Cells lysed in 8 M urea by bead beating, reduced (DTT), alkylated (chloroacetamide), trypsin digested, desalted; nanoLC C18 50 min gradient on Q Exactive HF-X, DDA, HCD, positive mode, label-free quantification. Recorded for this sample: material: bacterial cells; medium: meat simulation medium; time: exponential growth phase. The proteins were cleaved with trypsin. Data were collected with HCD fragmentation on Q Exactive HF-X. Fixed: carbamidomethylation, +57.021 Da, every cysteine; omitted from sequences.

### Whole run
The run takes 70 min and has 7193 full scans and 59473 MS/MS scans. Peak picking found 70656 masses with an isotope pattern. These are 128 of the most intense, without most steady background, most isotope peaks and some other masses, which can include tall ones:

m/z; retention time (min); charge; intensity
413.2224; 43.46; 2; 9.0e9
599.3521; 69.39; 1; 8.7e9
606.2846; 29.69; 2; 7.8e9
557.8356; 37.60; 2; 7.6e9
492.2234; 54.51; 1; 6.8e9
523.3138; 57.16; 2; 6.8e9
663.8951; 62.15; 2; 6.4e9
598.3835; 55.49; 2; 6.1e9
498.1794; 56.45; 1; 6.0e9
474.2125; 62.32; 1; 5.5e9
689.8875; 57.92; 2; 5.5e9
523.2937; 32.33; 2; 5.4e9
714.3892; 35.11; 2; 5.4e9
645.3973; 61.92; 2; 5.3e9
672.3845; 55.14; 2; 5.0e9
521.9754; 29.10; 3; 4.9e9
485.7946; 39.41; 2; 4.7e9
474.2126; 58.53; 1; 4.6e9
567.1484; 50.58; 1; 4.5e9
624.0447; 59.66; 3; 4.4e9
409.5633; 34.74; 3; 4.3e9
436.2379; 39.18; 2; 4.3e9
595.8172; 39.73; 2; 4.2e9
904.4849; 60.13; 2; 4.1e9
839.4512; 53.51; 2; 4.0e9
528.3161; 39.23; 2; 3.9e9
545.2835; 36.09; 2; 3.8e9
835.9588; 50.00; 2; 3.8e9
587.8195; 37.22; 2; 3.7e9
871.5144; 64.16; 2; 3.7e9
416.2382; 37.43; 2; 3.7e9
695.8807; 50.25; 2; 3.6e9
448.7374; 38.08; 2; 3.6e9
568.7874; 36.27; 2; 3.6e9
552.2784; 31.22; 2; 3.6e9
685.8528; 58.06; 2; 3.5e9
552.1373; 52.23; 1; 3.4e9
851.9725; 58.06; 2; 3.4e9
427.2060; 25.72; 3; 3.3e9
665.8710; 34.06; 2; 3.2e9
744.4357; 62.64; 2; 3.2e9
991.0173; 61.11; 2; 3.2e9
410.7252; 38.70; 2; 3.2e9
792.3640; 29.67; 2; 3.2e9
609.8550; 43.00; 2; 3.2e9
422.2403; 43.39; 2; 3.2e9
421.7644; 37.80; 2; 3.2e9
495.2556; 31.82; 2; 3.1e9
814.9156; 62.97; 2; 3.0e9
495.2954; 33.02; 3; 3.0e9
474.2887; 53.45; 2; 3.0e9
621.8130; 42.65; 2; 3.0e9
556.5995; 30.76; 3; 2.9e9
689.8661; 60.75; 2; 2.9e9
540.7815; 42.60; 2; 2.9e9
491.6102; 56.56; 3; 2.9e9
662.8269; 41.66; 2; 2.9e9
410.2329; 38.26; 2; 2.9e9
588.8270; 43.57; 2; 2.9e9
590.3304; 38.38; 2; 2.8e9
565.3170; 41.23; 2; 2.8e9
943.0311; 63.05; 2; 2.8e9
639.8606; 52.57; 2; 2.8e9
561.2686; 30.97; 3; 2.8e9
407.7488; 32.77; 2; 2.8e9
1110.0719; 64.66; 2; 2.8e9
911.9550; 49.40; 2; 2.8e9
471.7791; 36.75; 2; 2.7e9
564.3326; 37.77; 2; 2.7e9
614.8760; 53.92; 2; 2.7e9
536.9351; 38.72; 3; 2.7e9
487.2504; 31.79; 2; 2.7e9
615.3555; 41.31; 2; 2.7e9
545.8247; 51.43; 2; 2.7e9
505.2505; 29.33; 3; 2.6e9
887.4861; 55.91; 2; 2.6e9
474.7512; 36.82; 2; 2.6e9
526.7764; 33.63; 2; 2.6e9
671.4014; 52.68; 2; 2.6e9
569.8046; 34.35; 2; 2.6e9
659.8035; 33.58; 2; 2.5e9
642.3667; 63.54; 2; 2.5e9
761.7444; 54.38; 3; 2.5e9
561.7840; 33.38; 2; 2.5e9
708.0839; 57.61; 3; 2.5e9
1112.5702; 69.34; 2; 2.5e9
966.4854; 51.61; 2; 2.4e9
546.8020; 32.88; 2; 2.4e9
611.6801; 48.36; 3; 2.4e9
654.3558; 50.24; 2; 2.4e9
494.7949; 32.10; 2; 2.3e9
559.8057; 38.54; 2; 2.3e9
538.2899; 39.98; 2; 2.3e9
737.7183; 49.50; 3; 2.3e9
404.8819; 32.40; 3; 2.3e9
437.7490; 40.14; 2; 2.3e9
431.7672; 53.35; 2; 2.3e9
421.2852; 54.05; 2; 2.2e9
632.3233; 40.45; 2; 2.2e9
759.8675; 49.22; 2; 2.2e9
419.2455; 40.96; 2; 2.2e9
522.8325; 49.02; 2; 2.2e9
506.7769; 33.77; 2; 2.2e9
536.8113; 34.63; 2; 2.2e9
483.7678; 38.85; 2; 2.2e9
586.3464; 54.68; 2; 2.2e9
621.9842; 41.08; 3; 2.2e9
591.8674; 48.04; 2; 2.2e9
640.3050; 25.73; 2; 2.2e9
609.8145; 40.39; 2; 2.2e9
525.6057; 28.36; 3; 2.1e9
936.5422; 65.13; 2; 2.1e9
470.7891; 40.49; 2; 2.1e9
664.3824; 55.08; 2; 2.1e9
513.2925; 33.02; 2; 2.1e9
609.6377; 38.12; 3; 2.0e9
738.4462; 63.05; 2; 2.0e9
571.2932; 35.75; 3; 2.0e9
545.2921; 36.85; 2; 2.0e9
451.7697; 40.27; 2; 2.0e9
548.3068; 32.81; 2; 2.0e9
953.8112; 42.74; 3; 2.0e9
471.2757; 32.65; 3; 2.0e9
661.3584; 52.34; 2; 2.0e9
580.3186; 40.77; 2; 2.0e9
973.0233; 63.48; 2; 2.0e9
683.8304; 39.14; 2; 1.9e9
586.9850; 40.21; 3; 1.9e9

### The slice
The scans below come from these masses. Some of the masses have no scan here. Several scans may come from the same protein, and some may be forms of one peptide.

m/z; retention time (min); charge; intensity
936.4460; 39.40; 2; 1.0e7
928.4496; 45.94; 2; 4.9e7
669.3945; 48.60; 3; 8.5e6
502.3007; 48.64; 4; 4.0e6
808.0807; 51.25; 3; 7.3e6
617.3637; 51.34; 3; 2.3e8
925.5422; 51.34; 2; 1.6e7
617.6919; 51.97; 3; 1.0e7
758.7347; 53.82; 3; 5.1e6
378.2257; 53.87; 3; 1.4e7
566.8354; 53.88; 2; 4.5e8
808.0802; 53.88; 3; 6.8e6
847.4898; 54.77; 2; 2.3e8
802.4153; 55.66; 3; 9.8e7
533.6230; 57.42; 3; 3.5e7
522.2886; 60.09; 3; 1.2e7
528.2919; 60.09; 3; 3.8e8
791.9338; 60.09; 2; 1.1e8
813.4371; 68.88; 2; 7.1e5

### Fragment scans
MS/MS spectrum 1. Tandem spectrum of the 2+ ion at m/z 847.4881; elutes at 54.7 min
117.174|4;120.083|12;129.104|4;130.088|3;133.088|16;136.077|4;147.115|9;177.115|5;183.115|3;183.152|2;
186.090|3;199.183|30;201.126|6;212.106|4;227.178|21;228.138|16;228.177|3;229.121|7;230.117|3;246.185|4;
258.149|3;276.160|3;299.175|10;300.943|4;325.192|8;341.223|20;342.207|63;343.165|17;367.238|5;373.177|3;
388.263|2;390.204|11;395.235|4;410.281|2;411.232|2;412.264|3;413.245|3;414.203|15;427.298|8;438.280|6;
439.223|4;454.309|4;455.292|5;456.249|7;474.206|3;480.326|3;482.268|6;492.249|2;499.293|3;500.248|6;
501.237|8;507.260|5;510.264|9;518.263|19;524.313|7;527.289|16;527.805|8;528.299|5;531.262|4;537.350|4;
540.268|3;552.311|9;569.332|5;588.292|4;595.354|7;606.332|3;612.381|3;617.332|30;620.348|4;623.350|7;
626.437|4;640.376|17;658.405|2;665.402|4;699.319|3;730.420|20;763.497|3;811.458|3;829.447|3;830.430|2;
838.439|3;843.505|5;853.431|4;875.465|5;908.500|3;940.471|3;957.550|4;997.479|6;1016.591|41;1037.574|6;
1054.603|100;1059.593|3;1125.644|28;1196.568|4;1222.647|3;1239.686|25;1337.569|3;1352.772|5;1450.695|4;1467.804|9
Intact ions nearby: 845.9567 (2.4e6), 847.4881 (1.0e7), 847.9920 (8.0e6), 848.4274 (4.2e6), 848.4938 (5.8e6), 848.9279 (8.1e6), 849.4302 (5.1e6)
Matches: {"LLDLNAPNIIVQNEK": 0.99}
From: DNA-directed RNA polymerase subunit beta' (rpoC, A0A2R7ZTM7)
Ion assignments: 147.12 y1; 276.16 y2; 390.20 y3; 518.26 y4; 617.33 y5; 730.42 y6; 843.51 y7; 957.55 y8; 1054.60 y9; 527.81 y9²⁺; 1125.64 y10; 1239.69 y11; 620.35 y11²⁺; 1352.77 y12; 1467.80 y13; 227.18 b2; 342.21 b3; 455.29 b4; 569.33 b5; 640.38 b6; 129.10 y1-H2O; 130.09 y1-NH3; 258.15 y2-H2O; 373.18 y3-NH3; 500.25 y4-H2O; 501.24 y4-NH3; 1037.57 y9-NH3; 552.31 b5-NH3; 623.35 b6-NH3; 199.18 a2; 427.30 a4; 612.38 a6; 186.09 int. NA; 201.13 int. LD-CO; 212.11 int. PN; 228.14 int. LN; 229.12 int. LD; 299.18 int. LNA; 325.19 int. PNI; 341.22 int. NII; 343.17 int. DLN; 414.20 int. DLNA; 438.28 int. PNII; 454.31 int. IIVQ; 456.25 int. LDLN; 537.35 int. PNIIV

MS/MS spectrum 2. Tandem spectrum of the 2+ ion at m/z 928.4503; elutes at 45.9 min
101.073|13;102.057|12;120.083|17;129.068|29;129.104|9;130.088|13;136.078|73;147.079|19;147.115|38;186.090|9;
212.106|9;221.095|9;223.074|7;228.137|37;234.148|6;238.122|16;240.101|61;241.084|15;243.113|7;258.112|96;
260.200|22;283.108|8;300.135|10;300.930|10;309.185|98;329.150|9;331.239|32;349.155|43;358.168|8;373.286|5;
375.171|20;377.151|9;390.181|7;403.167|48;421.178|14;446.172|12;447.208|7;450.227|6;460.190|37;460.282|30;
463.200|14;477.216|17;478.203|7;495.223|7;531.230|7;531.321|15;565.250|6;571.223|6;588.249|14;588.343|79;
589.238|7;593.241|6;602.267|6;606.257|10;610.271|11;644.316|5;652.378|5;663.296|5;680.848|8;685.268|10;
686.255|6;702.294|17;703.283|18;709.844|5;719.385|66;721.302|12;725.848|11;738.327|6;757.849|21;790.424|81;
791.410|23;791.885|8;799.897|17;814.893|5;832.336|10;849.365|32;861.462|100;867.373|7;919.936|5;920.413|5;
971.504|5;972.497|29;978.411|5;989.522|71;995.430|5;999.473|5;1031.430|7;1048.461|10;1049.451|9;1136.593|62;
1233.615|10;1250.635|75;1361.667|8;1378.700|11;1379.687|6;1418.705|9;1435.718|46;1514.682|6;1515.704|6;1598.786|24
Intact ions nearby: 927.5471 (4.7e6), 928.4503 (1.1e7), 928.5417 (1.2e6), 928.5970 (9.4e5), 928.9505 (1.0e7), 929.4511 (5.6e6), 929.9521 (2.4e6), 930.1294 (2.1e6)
Matches: {"EQYGQNFQAAMGAEAIK": 0.99}
From: DNA-directed RNA polymerase subunit beta' (rpoC, A0A2R7ZTM7)
Ion assignments: 147.12 y1; 260.20 y2; 331.24 y3; 460.28 y4; 531.32 y5; 588.34 y6; 719.39 y7; 790.42 y8; 861.46 y9; 989.52 y10; 1136.59 y11; 1250.64 y12; 1378.70 y13; 1435.72 y14; 1598.79 y15; 799.90 y15²⁺; 258.11 b2; 421.18 b3; 478.20 b4; 606.26 b5; 867.37 b7; 995.43 b8; 129.10 y1-H2O; 130.09 y1-NH3; 971.50 y10-H2O; 972.50 y10-NH3; 1233.62 y12-NH3; 1361.67 y13-NH3; 680.85 y13-H2O²⁺; 1418.71 y14-NH3; 709.84 y14-NH3²⁺; 240.10 b2-H2O; 241.08 b2-NH3; 403.17 b3-H2O; 460.19 b4-H2O; 588.25 b5-H2O; 589.24 b5-NH3; 702.29 b6-H2O; 703.28 b6-NH3; 849.37 b7-H2O; 978.41 b8-NH3; 1048.46 b9-H2O; 1049.45 b9-NH3; 102.06 a1; 919.94 precursor-NH3²⁺; 129.07 int. GA; 186.09 int. GQ; 221.10 int. YG; 243.11 int. QN; 300.14 int. GQN; 329.15 int. GAEA; 349.16 int. QYG; 390.18 int. QNF; 447.21 int. GQNF; 463.20 int. YGQN; 477.22 int. QYGQ; 101.07 imm. Q; 120.08 imm. F; 136.08 imm. Y

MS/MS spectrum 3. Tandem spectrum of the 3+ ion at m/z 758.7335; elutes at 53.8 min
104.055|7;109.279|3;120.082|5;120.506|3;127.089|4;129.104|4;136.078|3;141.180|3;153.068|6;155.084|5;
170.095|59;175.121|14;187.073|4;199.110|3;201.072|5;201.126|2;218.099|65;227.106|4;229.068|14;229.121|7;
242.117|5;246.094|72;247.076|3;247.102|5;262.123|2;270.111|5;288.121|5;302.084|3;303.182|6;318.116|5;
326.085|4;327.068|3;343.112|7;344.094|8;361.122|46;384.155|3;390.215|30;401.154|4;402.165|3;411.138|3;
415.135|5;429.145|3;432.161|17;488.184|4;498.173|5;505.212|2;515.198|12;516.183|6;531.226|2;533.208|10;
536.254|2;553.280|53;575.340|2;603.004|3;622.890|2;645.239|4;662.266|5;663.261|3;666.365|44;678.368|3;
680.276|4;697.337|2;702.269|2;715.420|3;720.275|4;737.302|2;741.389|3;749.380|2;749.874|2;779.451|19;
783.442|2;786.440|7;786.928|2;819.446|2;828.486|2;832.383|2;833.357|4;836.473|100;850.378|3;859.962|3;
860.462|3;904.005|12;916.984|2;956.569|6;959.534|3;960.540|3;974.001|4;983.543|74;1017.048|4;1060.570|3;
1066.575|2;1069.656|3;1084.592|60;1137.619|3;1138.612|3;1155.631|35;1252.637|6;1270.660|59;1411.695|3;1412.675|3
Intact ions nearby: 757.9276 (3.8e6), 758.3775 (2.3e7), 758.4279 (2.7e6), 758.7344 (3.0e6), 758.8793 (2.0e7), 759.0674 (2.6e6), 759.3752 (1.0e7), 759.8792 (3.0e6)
Matches: {"IDVNNFENMQIGLASPDKIR": 0.90}
From: DNA-directed RNA polymerase subunit beta' (rpoC, A0A2R7ZTM7)
Ion assignments: 175.12 y1; 715.42 y6; 786.44 y7; 956.57 y9; 1069.66 y10; 859.96 y15²⁺; 916.98 y16²⁺; 974.00 y17²⁺; 229.12 b2; 832.38 b7; 201.13 a2; 104.06 imm. M; 120.08 imm. F; 860.46 y15²⁺ iso1
Probable second peptide in the scan: NMDATFGLIYSQR, 2+, precursor 758.38. Ions: 246.09 b2; 303.18 y2; 361.12 b3; 390.22 y3; 432.16 b4; 533.21 b5; 553.28 y4; 666.37 y5; 680.28 b6; 737.30 b7; 779.45 y6; 836.47 y7; 983.54 y8; 1084.59 y9; 1155.63 y10; 1270.66 y11

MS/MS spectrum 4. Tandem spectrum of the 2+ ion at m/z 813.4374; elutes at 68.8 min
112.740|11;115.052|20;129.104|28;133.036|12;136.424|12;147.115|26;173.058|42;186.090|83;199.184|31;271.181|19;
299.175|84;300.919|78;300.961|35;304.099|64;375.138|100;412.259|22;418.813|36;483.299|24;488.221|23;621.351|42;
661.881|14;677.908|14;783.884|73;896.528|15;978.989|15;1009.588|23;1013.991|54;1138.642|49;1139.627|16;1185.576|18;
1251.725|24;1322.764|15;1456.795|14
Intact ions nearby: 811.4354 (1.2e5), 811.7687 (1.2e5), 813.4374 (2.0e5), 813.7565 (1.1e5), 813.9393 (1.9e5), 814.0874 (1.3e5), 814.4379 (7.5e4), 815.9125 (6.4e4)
Matches: {"[+43.0058]-EMAIELFKPFVMK": 0.90}
From: DNA-directed RNA polymerase subunit beta' (rpoC, A0A2R7ZTM7)
Ion assignments: 147.12 y1; 621.35 y5; 896.53 y7; 1009.59 y8; 1138.64 y9; 1251.73 y10; 1322.76 y11; 661.88 y11²⁺; 173.06 b1; 304.10 b2; 375.14 b3; 488.22 b4; 129.10 y1-H2O

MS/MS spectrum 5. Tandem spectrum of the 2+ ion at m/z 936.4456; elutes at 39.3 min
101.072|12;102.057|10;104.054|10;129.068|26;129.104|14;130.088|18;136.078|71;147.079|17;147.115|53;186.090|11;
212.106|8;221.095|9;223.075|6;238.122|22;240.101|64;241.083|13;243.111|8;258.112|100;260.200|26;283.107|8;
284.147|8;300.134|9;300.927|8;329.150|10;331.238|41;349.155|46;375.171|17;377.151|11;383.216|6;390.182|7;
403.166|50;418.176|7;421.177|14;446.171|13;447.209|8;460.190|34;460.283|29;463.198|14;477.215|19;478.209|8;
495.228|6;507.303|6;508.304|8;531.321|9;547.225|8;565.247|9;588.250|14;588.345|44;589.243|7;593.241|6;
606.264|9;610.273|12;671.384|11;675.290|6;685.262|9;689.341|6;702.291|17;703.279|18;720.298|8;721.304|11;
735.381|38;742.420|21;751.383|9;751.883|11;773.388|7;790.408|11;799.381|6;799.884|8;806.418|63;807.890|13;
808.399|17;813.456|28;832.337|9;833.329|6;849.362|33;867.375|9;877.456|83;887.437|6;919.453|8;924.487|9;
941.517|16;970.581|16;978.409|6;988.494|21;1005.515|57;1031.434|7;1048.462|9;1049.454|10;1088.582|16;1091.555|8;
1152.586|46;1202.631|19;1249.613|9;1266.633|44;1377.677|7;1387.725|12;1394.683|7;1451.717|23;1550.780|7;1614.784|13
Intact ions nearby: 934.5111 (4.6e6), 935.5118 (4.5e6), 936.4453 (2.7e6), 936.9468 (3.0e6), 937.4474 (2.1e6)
Compared with scan 2, this peptide measures about 15.99 Da heavier. Recurring here: that scan's b5, b7, y1, y2, y3, y4, y5 and y6. Moved by the same mass: scan 2's y7 to 735.38, y8 to 806.42, y9 to 877.46, y10 to 1005.52, y11 to 1152.59.
Matches: {"EQYGQNFQAAM[+15.9949]GAEAIK": 0.99}
From: DNA-directed RNA polymerase subunit beta' (rpoC, A0A2R7ZTM7)
Ion assignments: 147.12 y1; 260.20 y2; 331.24 y3; 460.28 y4; 531.32 y5; 588.35 y6; 735.38 y7; 806.42 y8; 877.46 y9; 1005.52 y10; 1152.59 y11; 1266.63 y12; 1394.68 y13; 1451.72 y14; 1614.78 y15; 807.89 y15²⁺; 258.11 b2; 421.18 b3; 606.26 b5; 720.30 b6; 867.38 b7; 129.10 y1-H2O; 130.09 y1-NH3; 671.38 y7-CH4SO; 742.42 y8-CH4SO; 813.46 y9-CH4SO; 941.52 y10-CH4SO; 988.49 y10-NH3; 1088.58 y11-CH4SO; 1202.63 y12-CH4SO; 1249.61 y12-NH3; 1377.68 y13-NH3; 689.34 y13-NH3²⁺; 1550.78 y15-CH4SO; 799.38 y15-NH3²⁺; 240.10 b2-H2O; 241.08 b2-NH3; 403.17 b3-H2O; 460.19 b4-H2O; 588.25 b5-H2O; 702.29 b6-H2O; 703.28 b6-NH3; 849.36 b7-H2O; 978.41 b8-NH3; 1048.46 b9-H2O; 1049.45 b9-NH3; 102.06 a1; 129.07 int. GA; 186.09 int. GQ; 221.10 int. YG; 243.11 int. QN; 300.13 int. GQN; 329.15 int. GAEA; 349.16 int. QYG; 390.18 int. QNF; 463.20 int. YGQN; 477.22 int. QYGQ; 101.07 imm. Q; 104.05 imm. M; 136.08 imm. Y; 799.88 y15-NH3²⁺ iso1

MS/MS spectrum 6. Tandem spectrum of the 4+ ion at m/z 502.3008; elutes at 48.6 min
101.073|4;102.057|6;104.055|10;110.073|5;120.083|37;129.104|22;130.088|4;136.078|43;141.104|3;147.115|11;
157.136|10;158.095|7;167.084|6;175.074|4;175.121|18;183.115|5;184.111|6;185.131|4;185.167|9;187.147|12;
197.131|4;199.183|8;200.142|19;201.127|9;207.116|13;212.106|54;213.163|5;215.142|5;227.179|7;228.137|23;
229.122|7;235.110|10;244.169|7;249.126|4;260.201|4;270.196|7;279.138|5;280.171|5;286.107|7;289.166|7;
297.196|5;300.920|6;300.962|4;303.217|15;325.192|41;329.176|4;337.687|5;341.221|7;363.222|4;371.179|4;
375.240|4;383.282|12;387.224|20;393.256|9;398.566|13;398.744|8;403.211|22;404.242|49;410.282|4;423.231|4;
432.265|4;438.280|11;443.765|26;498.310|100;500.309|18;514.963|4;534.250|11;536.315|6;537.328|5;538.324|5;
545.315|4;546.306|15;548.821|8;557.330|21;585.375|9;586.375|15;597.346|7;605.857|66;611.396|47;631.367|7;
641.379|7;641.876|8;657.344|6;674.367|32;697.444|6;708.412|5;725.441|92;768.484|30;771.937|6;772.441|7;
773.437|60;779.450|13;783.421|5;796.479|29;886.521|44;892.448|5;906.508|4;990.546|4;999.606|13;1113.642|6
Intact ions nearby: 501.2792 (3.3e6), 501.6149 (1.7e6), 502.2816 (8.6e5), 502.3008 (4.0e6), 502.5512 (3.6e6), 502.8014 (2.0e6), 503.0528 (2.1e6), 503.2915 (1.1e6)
Matches: {"RLLDLNAPNIIVQNEKR": 0.99}
From: DNA-directed RNA polymerase subunit beta' (rpoC, A0A2R7ZTM7)
Ion assignments: 175.12 y1; 303.22 y2; 432.27 y3; 546.31 y4; 674.37 y5; 337.69 y5²⁺; 773.44 y6; 387.22 y6²⁺; 886.52 y7; 443.77 y7²⁺; 999.61 y8; 500.31 y8²⁺; 557.33 y9²⁺; 605.86 y10²⁺; 404.24 y10³⁺; 641.38 y11²⁺; 270.20 b2; 383.28 b3; 498.31 b4; 611.40 b5; 725.44 b6; 363.22 b6²⁺; 796.48 b7; 398.74 b7²⁺; 158.10 y1-NH3; 657.34 y5-NH3; 329.18 y5-NH3²⁺; 548.82 y9-NH3²⁺; 597.35 y10-NH3²⁺; 297.20 b5-H2O²⁺; 708.41 b6-NH3; 779.45 b7-NH3; 990.55 b9-NH3; 697.44 a6; 768.48 a7; 184.11 int. PN-CO; 185.17 int. IV-CO; 199.18 int. LL-CO; 200.14 int. LN-CO; 201.13 int. LD-CO; 212.11 int. PN; 213.16 int. IV; 227.18 int. LL; 228.14 int. LN; 229.12 int. LD; 325.19 int. PNI; 341.22 int. NII; 438.28 int. PNII; 101.07 imm. Q; 102.06 imm. E; 641.88 y11²⁺ iso1

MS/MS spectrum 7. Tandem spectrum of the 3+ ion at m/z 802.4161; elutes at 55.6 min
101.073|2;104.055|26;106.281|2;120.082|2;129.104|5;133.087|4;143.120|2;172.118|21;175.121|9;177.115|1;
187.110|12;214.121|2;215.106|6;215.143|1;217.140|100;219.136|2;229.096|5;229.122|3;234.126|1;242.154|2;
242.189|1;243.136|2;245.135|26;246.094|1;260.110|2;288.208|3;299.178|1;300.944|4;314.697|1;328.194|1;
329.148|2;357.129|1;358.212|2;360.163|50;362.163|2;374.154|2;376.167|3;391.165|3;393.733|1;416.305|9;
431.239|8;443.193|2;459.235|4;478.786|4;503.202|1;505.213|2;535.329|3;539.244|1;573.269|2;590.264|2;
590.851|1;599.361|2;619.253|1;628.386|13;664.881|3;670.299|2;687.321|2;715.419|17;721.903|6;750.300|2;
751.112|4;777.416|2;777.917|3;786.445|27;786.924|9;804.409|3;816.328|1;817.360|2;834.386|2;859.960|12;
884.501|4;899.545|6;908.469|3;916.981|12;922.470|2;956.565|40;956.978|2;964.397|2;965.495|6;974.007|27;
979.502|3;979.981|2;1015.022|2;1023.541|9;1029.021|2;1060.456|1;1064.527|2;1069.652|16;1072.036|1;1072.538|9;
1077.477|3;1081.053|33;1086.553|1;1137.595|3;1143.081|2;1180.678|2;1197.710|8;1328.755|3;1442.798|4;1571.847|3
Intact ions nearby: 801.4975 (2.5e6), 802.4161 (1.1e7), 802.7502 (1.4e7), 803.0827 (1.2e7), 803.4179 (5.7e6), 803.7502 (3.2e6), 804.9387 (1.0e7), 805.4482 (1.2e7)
Against scan 3, the neutral mass is about 131.05 Da heavier. Recurring here: that scan's y1, y6, y9, y10, y15²⁺, y16²⁺ and y17²⁺. Moved by the same mass: scan 3's b2 to 360.16 (b3 here).
Matches: {"MIDVNNFENMQIGLASPDKIR": 0.99}
From: DNA-directed RNA polymerase subunit beta' (rpoC, A0A2R7ZTM7)
Ion assignments: 175.12 y1; 288.21 y2; 416.31 y3; 628.39 y5; 314.70 y5²⁺; 715.42 y6; 358.21 y6²⁺; 393.73 y7²⁺; 899.55 y8; 956.57 y9; 478.79 y9²⁺; 1069.65 y10; 535.33 y10²⁺; 1197.71 y11; 599.36 y11²⁺; 1328.76 y12; 664.88 y12²⁺; 1442.80 y13; 721.90 y13²⁺; 1571.85 y14; 859.96 y15²⁺; 916.98 y16²⁺; 974.01 y17²⁺; 1023.54 y18²⁺; 1081.05 y19²⁺; 1137.60 y20²⁺; 245.14 b2; 360.16 b3; 459.24 b4; 687.32 b6; 834.39 b7; 1077.48 b9; 1180.68 y11-NH3; 590.85 y11-NH3²⁺; 777.42 y14-H2O²⁺; 777.92 y14-NH3²⁺; 908.47 y16-NH3²⁺; 965.50 y17-NH3²⁺; 1015.02 y18-NH3²⁺; 1072.54 y19-NH3²⁺; 670.30 b6-NH3; 817.36 b7-NH3; 1060.46 b9-NH3; 217.14 a2; 431.24 a4; 187.11 int. DV-CO; 214.12 int. VN; 215.11 int. DV; 229.10 int. NN; 229.12 int. ID; 242.15 int. QI; 242.19 int. KI; 246.09 int. NM; 260.11 int. MQ; 299.18 int. QIG; 328.19 int. IDV; 329.15 int. DVN; 374.15 int. NMQ; 376.17 int. NNF; 391.17 int. NFE; 443.19 int. DVNN; 503.20 int. ENMQ; 505.21 int. NNFE; 101.07 imm. Q; 104.06 imm. M; 120.08 imm. F

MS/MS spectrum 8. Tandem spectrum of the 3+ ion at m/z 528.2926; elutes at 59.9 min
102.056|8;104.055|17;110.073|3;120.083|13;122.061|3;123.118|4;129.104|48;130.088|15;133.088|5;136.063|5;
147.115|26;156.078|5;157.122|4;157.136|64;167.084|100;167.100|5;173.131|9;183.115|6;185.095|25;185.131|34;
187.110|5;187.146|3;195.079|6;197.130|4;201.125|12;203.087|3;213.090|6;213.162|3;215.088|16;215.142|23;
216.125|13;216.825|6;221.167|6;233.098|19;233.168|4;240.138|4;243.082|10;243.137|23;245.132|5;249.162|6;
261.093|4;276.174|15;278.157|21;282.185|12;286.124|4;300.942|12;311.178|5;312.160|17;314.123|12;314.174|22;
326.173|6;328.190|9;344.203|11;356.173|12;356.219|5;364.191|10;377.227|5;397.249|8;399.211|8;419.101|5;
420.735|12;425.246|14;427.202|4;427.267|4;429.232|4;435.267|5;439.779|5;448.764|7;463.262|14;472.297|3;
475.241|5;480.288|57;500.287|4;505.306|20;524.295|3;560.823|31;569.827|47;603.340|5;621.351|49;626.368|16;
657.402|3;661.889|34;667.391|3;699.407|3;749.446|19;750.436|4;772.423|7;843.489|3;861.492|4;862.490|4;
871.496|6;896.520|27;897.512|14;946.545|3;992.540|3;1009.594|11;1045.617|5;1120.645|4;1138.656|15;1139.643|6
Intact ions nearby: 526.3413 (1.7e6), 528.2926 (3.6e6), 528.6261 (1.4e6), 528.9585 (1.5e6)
Compared with scan 4, the neutral mass is about 43.00 Da lighter. The peaks in common include that scan's y1, y5, y7, y8, y9 and y11²⁺. Moved by the same mass: scan 4's b2 to 261.09.
Matches: {"EMAIELFKPFVMK": 0.99}
From: DNA-directed RNA polymerase subunit beta' (rpoC, A0A2R7ZTM7)
Ion assignments: 147.12 y1; 278.16 y2; 377.23 y3; 524.30 y4; 621.35 y5; 311.18 y5²⁺; 749.45 y6; 896.52 y7; 448.76 y7²⁺; 1009.59 y8; 505.31 y8²⁺; 1138.66 y9; 569.83 y9²⁺; 626.37 y10²⁺; 661.89 y11²⁺; 261.09 b2; 129.10 y1-H2O; 130.09 y1-NH3; 1120.65 y9-H2O; 560.82 y9-H2O²⁺; 243.08 b2-H2O; 314.12 b3-H2O; 427.20 b4-H2O; 102.06 a1; 233.10 a2; 314.17 int. AIE; 344.20 int. PFV; 472.30 int. KPFV; 475.24 int. PFVM; 104.06 imm. M; 120.08 imm. F

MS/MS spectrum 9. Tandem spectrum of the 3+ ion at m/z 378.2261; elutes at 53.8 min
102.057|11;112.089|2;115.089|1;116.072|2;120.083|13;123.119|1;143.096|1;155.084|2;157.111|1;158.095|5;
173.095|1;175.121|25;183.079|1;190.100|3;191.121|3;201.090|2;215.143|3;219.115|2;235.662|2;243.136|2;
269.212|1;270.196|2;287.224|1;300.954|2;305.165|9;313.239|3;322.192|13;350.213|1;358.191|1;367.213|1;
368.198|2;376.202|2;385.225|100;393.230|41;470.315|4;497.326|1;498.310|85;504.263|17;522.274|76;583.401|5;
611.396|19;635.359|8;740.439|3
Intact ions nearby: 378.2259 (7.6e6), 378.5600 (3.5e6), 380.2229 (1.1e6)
Matches: {"RLDILEAFR": 0.99}
From: DNA-directed RNA polymerase subunit beta' (rpoC, A0A2R7ZTM7)
Ion assignments: 175.12 y1; 322.19 y2; 393.23 y3; 522.27 y4; 635.36 y5; 270.20 b2; 385.23 b3; 498.31 b4; 611.40 b5; 740.44 b6; 157.11 y1-H2O; 158.10 y1-NH3; 305.17 y2-NH3; 376.20 y3-NH3; 504.26 y4-H2O; 367.21 b3-H2O; 368.20 b3-NH3; 470.32 a4; 583.40 a5; 173.10 int. EA-CO; 183.08 int. EA-H2O; 191.12 int. AF-CO; 201.09 int. EA; 215.14 int. LE-CO; 219.12 int. AF; 243.14 int. LE; 102.06 imm. E; 112.09 imm. R-NH3; 120.08 imm. F

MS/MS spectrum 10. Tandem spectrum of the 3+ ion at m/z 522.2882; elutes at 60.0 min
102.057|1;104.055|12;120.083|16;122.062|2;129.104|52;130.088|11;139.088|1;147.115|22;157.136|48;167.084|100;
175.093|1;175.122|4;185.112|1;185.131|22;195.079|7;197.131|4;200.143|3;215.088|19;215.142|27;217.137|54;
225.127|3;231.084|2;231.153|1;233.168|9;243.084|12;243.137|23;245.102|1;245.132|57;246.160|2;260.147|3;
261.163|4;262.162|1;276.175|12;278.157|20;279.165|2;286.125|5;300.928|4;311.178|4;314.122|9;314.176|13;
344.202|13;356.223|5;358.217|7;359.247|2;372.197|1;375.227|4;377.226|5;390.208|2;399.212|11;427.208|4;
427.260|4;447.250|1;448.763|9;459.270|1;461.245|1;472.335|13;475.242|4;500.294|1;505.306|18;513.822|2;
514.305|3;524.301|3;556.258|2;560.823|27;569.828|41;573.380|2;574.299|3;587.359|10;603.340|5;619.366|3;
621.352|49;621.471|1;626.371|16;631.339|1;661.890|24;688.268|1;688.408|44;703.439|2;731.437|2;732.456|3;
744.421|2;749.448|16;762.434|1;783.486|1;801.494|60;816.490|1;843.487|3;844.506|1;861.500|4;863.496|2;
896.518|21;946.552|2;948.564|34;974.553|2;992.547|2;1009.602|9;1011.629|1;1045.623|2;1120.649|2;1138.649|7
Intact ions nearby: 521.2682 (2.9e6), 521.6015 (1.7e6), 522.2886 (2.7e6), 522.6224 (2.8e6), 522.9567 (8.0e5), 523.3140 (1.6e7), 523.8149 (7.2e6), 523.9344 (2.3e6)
Relative to scan 8, the neutral mass is about 18.01 Da lighter. Shared peaks include scan 8's y7, y7²⁺, y8, y8²⁺, y9, y9²⁺, y10²⁺ and y11²⁺. Shifted by that mass: that scan's b2 to 243.08.
Matches: {"[-18.0106]-EMAIELFKPFVMK": 0.75}
From: DNA-directed RNA polymerase subunit beta' (rpoC, A0A2R7ZTM7), if the peptide is right
Ion assignments: 147.12 y1; 278.16 y2; 377.23 y3; 524.30 y4; 621.35 y5; 311.18 y5²⁺; 749.45 y6; 375.23 y6²⁺; 896.52 y7; 448.76 y7²⁺; 1009.60 y8; 505.31 y8²⁺; 1138.65 y9; 569.83 y9²⁺; 626.37 y10²⁺; 661.89 y11²⁺; 243.08 b2; 314.12 b3; 427.21 b4; 129.10 y1-H2O; 130.09 y1-NH3; 260.15 y2-H2O; 560.82 y9-H2O²⁺; 215.09 a2; 286.13 a3; 399.21 a4; 314.18 int. AIE; 344.20 int. PFV; 356.22 int. IEL; 372.20 int. ELF-H2O; 390.21 int. ELF; 427.26 int. AIEL; 475.24 int. PFVM; 102.06 imm. E; 104.06 imm. M; 120.08 imm. F

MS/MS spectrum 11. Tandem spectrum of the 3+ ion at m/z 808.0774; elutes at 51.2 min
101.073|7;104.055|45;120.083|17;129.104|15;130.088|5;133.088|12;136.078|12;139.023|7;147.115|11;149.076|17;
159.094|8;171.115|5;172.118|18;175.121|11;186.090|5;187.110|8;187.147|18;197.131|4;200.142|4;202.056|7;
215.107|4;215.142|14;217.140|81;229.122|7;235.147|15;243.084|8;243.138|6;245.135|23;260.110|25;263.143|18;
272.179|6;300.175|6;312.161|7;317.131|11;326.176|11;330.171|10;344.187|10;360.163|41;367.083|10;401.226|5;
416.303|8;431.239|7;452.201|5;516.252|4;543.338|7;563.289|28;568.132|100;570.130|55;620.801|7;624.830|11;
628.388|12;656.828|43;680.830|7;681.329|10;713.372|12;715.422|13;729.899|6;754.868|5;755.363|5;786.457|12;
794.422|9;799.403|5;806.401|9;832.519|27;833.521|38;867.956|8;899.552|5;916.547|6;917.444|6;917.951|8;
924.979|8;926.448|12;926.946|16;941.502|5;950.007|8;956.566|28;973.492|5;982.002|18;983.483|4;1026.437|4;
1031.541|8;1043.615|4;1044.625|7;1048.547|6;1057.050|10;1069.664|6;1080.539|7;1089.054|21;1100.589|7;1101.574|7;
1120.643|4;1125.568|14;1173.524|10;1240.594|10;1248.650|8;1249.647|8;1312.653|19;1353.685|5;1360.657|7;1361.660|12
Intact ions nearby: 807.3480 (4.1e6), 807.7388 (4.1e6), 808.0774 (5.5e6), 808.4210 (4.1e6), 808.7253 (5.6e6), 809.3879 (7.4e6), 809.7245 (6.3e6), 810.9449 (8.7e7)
Matches: {"MIDVNNFENM[+15.9949]QIGLASPDKIR with an M+1 precursor": 0.99}
From: DNA-directed RNA polymerase subunit beta' (rpoC, A0A2R7ZTM7)
Ion assignments: 175.12 y1; 416.30 y3; 628.39 y5; 715.42 y6; 786.46 y7; 956.57 y9; 729.90 y13²⁺; 794.42 y14²⁺; 867.96 y15²⁺; 924.98 y16²⁺; 982.00 y17²⁺; 1031.54 y18²⁺; 1089.05 y19²⁺; 245.14 b2; 360.16 b3; 200.14 y3-NH3²⁺; 950.01 y17-CH4SO²⁺; 973.49 y17-NH3²⁺; 1057.05 y19-CH4SO²⁺; 1080.54 y19-NH3²⁺; 217.14 a2; 101.07 imm. Q; 104.06 imm. M; 120.08 imm. F

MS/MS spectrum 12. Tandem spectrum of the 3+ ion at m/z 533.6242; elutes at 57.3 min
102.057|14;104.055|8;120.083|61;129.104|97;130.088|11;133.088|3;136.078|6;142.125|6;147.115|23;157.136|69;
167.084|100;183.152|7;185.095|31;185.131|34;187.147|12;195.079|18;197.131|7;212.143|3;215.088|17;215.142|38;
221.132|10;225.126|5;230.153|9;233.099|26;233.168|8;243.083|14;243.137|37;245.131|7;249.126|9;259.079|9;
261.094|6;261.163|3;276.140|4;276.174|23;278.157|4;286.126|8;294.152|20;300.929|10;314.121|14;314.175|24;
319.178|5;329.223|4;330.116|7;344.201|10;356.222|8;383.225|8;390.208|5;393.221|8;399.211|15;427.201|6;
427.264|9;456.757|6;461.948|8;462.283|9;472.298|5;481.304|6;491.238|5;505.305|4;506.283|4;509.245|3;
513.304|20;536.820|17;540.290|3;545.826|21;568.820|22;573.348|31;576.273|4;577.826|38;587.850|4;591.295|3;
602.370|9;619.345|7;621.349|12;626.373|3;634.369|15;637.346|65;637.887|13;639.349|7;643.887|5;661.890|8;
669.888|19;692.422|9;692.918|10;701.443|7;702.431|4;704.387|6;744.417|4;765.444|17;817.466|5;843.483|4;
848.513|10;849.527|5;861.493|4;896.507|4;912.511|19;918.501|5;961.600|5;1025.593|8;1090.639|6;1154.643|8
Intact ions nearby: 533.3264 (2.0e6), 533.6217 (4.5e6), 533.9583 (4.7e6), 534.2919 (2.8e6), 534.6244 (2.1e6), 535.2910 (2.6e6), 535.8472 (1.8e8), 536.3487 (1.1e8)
Against scan 8, this peptide measures about 15.99 Da heavier. Recurring here: that scan's b2 and y1. Moved by the same mass, divided by the ion's charge: that scan's y2 to 294.15, y3 to 393.22, y4 to 540.29, y5 to 637.35, y5²⁺ to 319.18.
Matches: {"EMAIELFKPFVM[+15.9949]K": 0.99}
From: DNA-directed RNA polymerase subunit beta' (rpoC, A0A2R7ZTM7)
Ion assignments: 147.12 y1; 294.15 y2; 393.22 y3; 540.29 y4; 637.35 y5; 319.18 y5²⁺; 765.44 y6; 383.23 y6²⁺; 912.51 y7; 456.76 y7²⁺; 1025.59 y8; 513.30 y8²⁺; 1154.64 y9; 577.83 y9²⁺; 634.37 y10²⁺; 669.89 y11²⁺; 261.09 b2; 129.10 y1-H2O; 130.09 y1-NH3; 230.15 y2-CH4SO; 276.14 y2-H2O; 329.22 y3-CH4SO; 573.35 y5-CH4SO; 701.44 y6-CH4SO; 848.51 y7-CH4SO; 961.60 y8-CH4SO; 481.30 y8-CH4SO²⁺; 1090.64 y9-CH4SO; 545.83 y9-CH4SO²⁺; 568.82 y9-H2O²⁺; 602.37 y10-CH4SO²⁺; 637.89 y11-CH4SO²⁺; 243.08 b2-H2O; 314.12 b3-H2O; 102.06 a1; 233.10 a2; 314.18 int. AIE; 344.20 int. PFV; 356.22 int. IEL; 390.21 int. ELF; 472.30 int. KPFV; 491.24 int. PFVM[+15.9949]; 104.06 imm. M; 120.08 imm. F

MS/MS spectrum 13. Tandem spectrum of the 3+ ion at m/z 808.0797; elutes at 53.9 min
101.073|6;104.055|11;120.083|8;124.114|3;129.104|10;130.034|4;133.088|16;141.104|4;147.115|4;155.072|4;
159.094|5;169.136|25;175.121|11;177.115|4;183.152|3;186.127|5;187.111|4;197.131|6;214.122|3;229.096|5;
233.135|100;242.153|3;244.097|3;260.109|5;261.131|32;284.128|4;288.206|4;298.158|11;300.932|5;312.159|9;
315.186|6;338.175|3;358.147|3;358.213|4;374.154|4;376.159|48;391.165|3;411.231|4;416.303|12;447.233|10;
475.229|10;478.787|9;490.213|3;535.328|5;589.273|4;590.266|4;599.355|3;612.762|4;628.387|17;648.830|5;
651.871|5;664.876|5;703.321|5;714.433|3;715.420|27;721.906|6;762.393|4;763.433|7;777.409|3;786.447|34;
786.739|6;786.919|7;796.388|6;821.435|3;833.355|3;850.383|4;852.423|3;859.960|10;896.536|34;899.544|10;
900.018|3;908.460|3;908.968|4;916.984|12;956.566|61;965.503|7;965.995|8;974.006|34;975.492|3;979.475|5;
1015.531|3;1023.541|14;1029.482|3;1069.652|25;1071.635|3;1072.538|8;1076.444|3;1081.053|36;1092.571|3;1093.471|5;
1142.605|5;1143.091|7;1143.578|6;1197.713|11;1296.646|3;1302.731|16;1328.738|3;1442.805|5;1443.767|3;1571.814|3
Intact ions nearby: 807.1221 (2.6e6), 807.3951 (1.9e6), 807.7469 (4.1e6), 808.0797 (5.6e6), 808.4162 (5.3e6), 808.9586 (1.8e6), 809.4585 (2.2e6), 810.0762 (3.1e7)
Matches: {"M[+15.9949]IDVNNFENMQIGLASPDKIR with an M+1 precursor": 0.99}
From: DNA-directed RNA polymerase subunit beta' (rpoC, A0A2R7ZTM7)
Ion assignments: 175.12 y1; 288.21 y2; 416.30 y3; 628.39 y5; 715.42 y6; 358.21 y6²⁺; 899.54 y8; 956.57 y9; 478.79 y9²⁺; 1069.65 y10; 535.33 y10²⁺; 1197.71 y11; 599.36 y11²⁺; 664.88 y12²⁺; 1442.81 y13; 721.91 y13²⁺; 859.96 y15²⁺; 916.98 y16²⁺; 974.01 y17²⁺; 1023.54 y18²⁺; 1081.05 y19²⁺; 261.13 b2; 376.16 b3; 475.23 b4; 589.27 b5; 703.32 b6; 850.38 b7; 1093.47 b9; 1072.54 y19-NH3²⁺; 197.13 b2-CH4SO; 312.16 b3-CH4SO; 358.15 b3-H2O; 411.23 b4-CH4SO; 833.36 b7-NH3; 1029.48 b9-CH4SO; 1076.44 b9-NH3; 233.14 a2; 447.23 a4; 186.13 int. VN-CO; 214.12 int. VN; 229.10 int. NN; 242.15 int. QI; 244.10 int. EN; 260.11 int. MQ; 374.15 int. NMQ; 391.17 int. NFE; 101.07 imm. Q; 104.06 imm. M; 120.08 imm. F

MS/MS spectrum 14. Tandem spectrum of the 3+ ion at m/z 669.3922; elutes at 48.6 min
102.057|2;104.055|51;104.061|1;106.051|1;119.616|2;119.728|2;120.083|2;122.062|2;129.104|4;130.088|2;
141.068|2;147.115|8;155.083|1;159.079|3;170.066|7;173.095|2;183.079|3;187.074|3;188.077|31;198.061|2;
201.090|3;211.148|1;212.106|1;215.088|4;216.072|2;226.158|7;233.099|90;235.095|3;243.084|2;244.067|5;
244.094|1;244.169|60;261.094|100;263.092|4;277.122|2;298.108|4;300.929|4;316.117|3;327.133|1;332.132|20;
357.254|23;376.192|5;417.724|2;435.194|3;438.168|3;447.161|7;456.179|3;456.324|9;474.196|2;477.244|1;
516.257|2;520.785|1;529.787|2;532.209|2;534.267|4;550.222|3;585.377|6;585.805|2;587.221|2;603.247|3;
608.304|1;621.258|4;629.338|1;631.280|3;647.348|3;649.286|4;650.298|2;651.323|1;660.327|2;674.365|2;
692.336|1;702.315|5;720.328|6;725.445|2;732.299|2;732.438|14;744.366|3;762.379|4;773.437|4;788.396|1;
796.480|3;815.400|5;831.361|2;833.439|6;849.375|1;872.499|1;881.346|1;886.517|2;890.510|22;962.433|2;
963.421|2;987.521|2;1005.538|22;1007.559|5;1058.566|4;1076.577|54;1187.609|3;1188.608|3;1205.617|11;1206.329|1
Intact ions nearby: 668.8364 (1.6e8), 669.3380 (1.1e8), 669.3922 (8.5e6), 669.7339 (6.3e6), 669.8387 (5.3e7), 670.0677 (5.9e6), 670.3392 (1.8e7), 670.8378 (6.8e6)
Same neutral mass as scan 6, at another charge and at about the same time. Recurring here: that scan's b6, b7, y5, y6 and y7.
Matches: {"RLLDLNAPNIIVQNEKR": 0.85}
From: DNA-directed RNA polymerase subunit beta' (rpoC, A0A2R7ZTM7)
Ion assignments: 674.37 y5; 773.44 y6; 886.52 y7; 725.45 b6; 796.48 b7; 1007.56 b9; 102.06 imm. E
Probable second peptide in the scan: MEADGTFEVLPK, 2+, precursor 668.84. Ions: 147.12 y1; 244.17 y2; 261.09 b2; 332.13 b3; 357.25 y3; 447.16 b4; 456.32 y4; 732.44 y6; 881.35 b8; 890.51 y8; 1005.54 y9; 1076.58 y10; 1205.62 y11

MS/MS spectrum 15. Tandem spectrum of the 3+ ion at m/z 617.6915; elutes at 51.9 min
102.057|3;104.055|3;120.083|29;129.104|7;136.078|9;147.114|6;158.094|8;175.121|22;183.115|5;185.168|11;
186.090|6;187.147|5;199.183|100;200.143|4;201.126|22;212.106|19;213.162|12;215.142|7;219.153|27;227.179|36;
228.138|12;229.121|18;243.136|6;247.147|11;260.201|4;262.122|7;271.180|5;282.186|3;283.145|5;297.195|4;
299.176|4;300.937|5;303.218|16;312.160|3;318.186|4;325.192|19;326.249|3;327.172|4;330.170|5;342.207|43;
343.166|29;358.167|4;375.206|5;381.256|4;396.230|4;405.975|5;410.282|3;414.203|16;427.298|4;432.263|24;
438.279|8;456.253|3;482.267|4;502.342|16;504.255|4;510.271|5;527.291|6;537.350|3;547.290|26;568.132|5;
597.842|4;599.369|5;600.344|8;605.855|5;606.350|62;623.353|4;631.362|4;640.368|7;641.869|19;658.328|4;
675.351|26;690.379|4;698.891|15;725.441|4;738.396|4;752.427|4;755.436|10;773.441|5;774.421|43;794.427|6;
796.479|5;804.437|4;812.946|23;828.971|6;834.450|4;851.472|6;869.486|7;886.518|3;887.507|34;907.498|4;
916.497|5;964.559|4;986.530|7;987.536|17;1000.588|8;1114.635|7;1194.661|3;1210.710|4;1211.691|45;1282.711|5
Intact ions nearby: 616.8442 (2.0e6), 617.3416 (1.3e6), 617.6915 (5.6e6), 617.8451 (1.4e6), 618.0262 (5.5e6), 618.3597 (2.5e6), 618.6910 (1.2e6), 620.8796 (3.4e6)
Compared with scan 6, this peptide measures about 155.12 Da lighter. Recurring here: that scan's y1, y2 and y3.
Matches: {"LLDLNAPNIIVQN[+0.9840]EKR": 0.99}
From: DNA-directed RNA polymerase subunit beta' (rpoC, A0A2R7ZTM7)
Ion assignments: 175.12 y1; 303.22 y2; 432.26 y3; 547.29 y4; 675.35 y5; 774.42 y6; 887.51 y7; 1000.59 y8; 1114.64 y9; 1211.69 y10; 606.35 y10²⁺; 641.87 y11²⁺; 698.89 y12²⁺; 755.44 y13²⁺; 812.95 y14²⁺; 869.49 y15²⁺; 227.18 b2; 342.21 b3; 851.47 b8; 964.56 b9; 158.09 y1-NH3; 658.33 y5-NH3; 1194.66 y10-NH3; 690.38 y12-NH3²⁺; 804.44 y14-NH3²⁺; 623.35 b6-NH3; 834.45 b8-NH3; 199.18 a2; 185.17 int. IV-CO; 186.09 int. NA; 200.14 int. LN-CO; 201.13 int. LD-CO; 212.11 int. PN; 213.16 int. IV; 228.14 int. LN; 229.12 int. LD; 283.15 int. NAP; 299.18 int. LNA; 325.19 int. PNI; 326.25 int. IIV; 343.17 int. DLN; 396.23 int. LNAP; 414.20 int. DLNA; 438.28 int. PNII; 456.25 int. LDLN; 537.35 int. PNIIV; 102.06 imm. E

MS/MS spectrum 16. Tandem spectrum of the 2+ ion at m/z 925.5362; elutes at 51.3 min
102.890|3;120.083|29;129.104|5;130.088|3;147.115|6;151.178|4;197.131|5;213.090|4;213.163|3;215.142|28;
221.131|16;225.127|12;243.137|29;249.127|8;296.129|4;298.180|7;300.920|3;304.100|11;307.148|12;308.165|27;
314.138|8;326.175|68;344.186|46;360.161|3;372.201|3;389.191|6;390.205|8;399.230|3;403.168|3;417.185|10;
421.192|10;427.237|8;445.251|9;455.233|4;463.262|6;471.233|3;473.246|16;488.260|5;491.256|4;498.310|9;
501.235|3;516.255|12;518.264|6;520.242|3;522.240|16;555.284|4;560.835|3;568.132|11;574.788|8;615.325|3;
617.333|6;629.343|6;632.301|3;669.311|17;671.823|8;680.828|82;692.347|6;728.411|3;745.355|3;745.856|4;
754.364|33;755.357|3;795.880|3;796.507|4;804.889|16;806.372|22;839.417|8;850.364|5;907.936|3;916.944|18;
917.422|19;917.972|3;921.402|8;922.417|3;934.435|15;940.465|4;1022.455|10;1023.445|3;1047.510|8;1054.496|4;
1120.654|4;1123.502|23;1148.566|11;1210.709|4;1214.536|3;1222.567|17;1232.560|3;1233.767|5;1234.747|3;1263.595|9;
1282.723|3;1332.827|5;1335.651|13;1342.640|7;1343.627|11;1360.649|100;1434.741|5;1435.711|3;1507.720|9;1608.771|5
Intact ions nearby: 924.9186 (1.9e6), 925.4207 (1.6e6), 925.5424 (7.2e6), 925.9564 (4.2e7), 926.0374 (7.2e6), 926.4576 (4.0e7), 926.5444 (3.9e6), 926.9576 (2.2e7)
Compared with scan 1, the neutral mass is about 156.10 Da heavier. The peaks in common include that scan's y1, y3, y4 and y5. Shifted by that mass: that scan's b3 to 498.31 (b4 here).
Matches: {"RLLDLNAPNIIVQNEK": 0.90}
From: DNA-directed RNA polymerase subunit beta' (rpoC, A0A2R7ZTM7)
Ion assignments: 147.12 y1; 390.21 y3; 518.26 y4; 617.33 y5; 498.31 b4; 1120.65 b10; 560.84 b10²⁺; 1332.83 b12; 129.10 y1-H2O; 130.09 y1-NH3; 501.24 y4-NH3
Probable second peptide in the scan: ELTFPDTIQHFTNCK, 2+, precursor 925.96. Ions: 243.14 b2; 307.15 y2; 344.19 b3; 421.19 y3; 491.26 b4; 522.24 y4; 669.31 y5; 806.37 y6; 934.44 y7; 1047.51 y8; 1148.57 y9; 1263.60 y10; 1360.65 y11; 1507.72 y12; 1608.77 y13

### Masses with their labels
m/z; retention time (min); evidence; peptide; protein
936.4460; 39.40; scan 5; EQYGQNFQAAM[+15.9949]GAEAIK; rpoC
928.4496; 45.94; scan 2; EQYGQNFQAAMGAEAIK; rpoC
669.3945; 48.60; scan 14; RLLDLNAPNIIVQNEKR; rpoC
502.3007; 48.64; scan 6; RLLDLNAPNIIVQNEKR; rpoC
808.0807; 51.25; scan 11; MIDVNNFENM[+15.9949]QIGLASPDKIR with an M+1 precursor; rpoC
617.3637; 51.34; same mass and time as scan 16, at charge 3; RLLDLNAPNIIVQNEK; rpoC
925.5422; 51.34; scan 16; RLLDLNAPNIIVQNEK; rpoC
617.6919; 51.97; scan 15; LLDLNAPNIIVQN[+0.9840]EKR; rpoC
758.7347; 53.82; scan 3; IDVNNFENMQIGLASPDKIR; rpoC
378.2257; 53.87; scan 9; RLDILEAFR; rpoC
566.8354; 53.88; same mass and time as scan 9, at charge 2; RLDILEAFR; rpoC
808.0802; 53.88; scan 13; M[+15.9949]IDVNNFENMQIGLASPDKIR with an M+1 precursor; rpoC
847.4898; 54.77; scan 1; LLDLNAPNIIVQNEK; rpoC
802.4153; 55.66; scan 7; MIDVNNFENMQIGLASPDKIR; rpoC
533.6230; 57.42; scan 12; EMAIELFKPFVM[+15.9949]K; rpoC
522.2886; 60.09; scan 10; [-18.0106]-EMAIELFKPFVMK (uncertain); rpoC, if the peptide is right
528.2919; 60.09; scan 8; EMAIELFKPFVMK; rpoC
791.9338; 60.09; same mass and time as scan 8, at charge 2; EMAIELFKPFVMK; rpoC
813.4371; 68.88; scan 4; [+43.0058]-EMAIELFKPFVMK; rpoC

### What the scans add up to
- Scans 1, 2, 3, 4, 5, 6, 7, 8, 9, 11, 12, 13, 14, 15 and 16: 9 peptides of DNA-directed RNA polymerase subunit beta' (rpoC, A0A2R7ZTM7). These scans cover residues 1-21, 160-176, 209-217, 270-286 and 360-372 of its 1209 residues. Scan 10 may belong here too.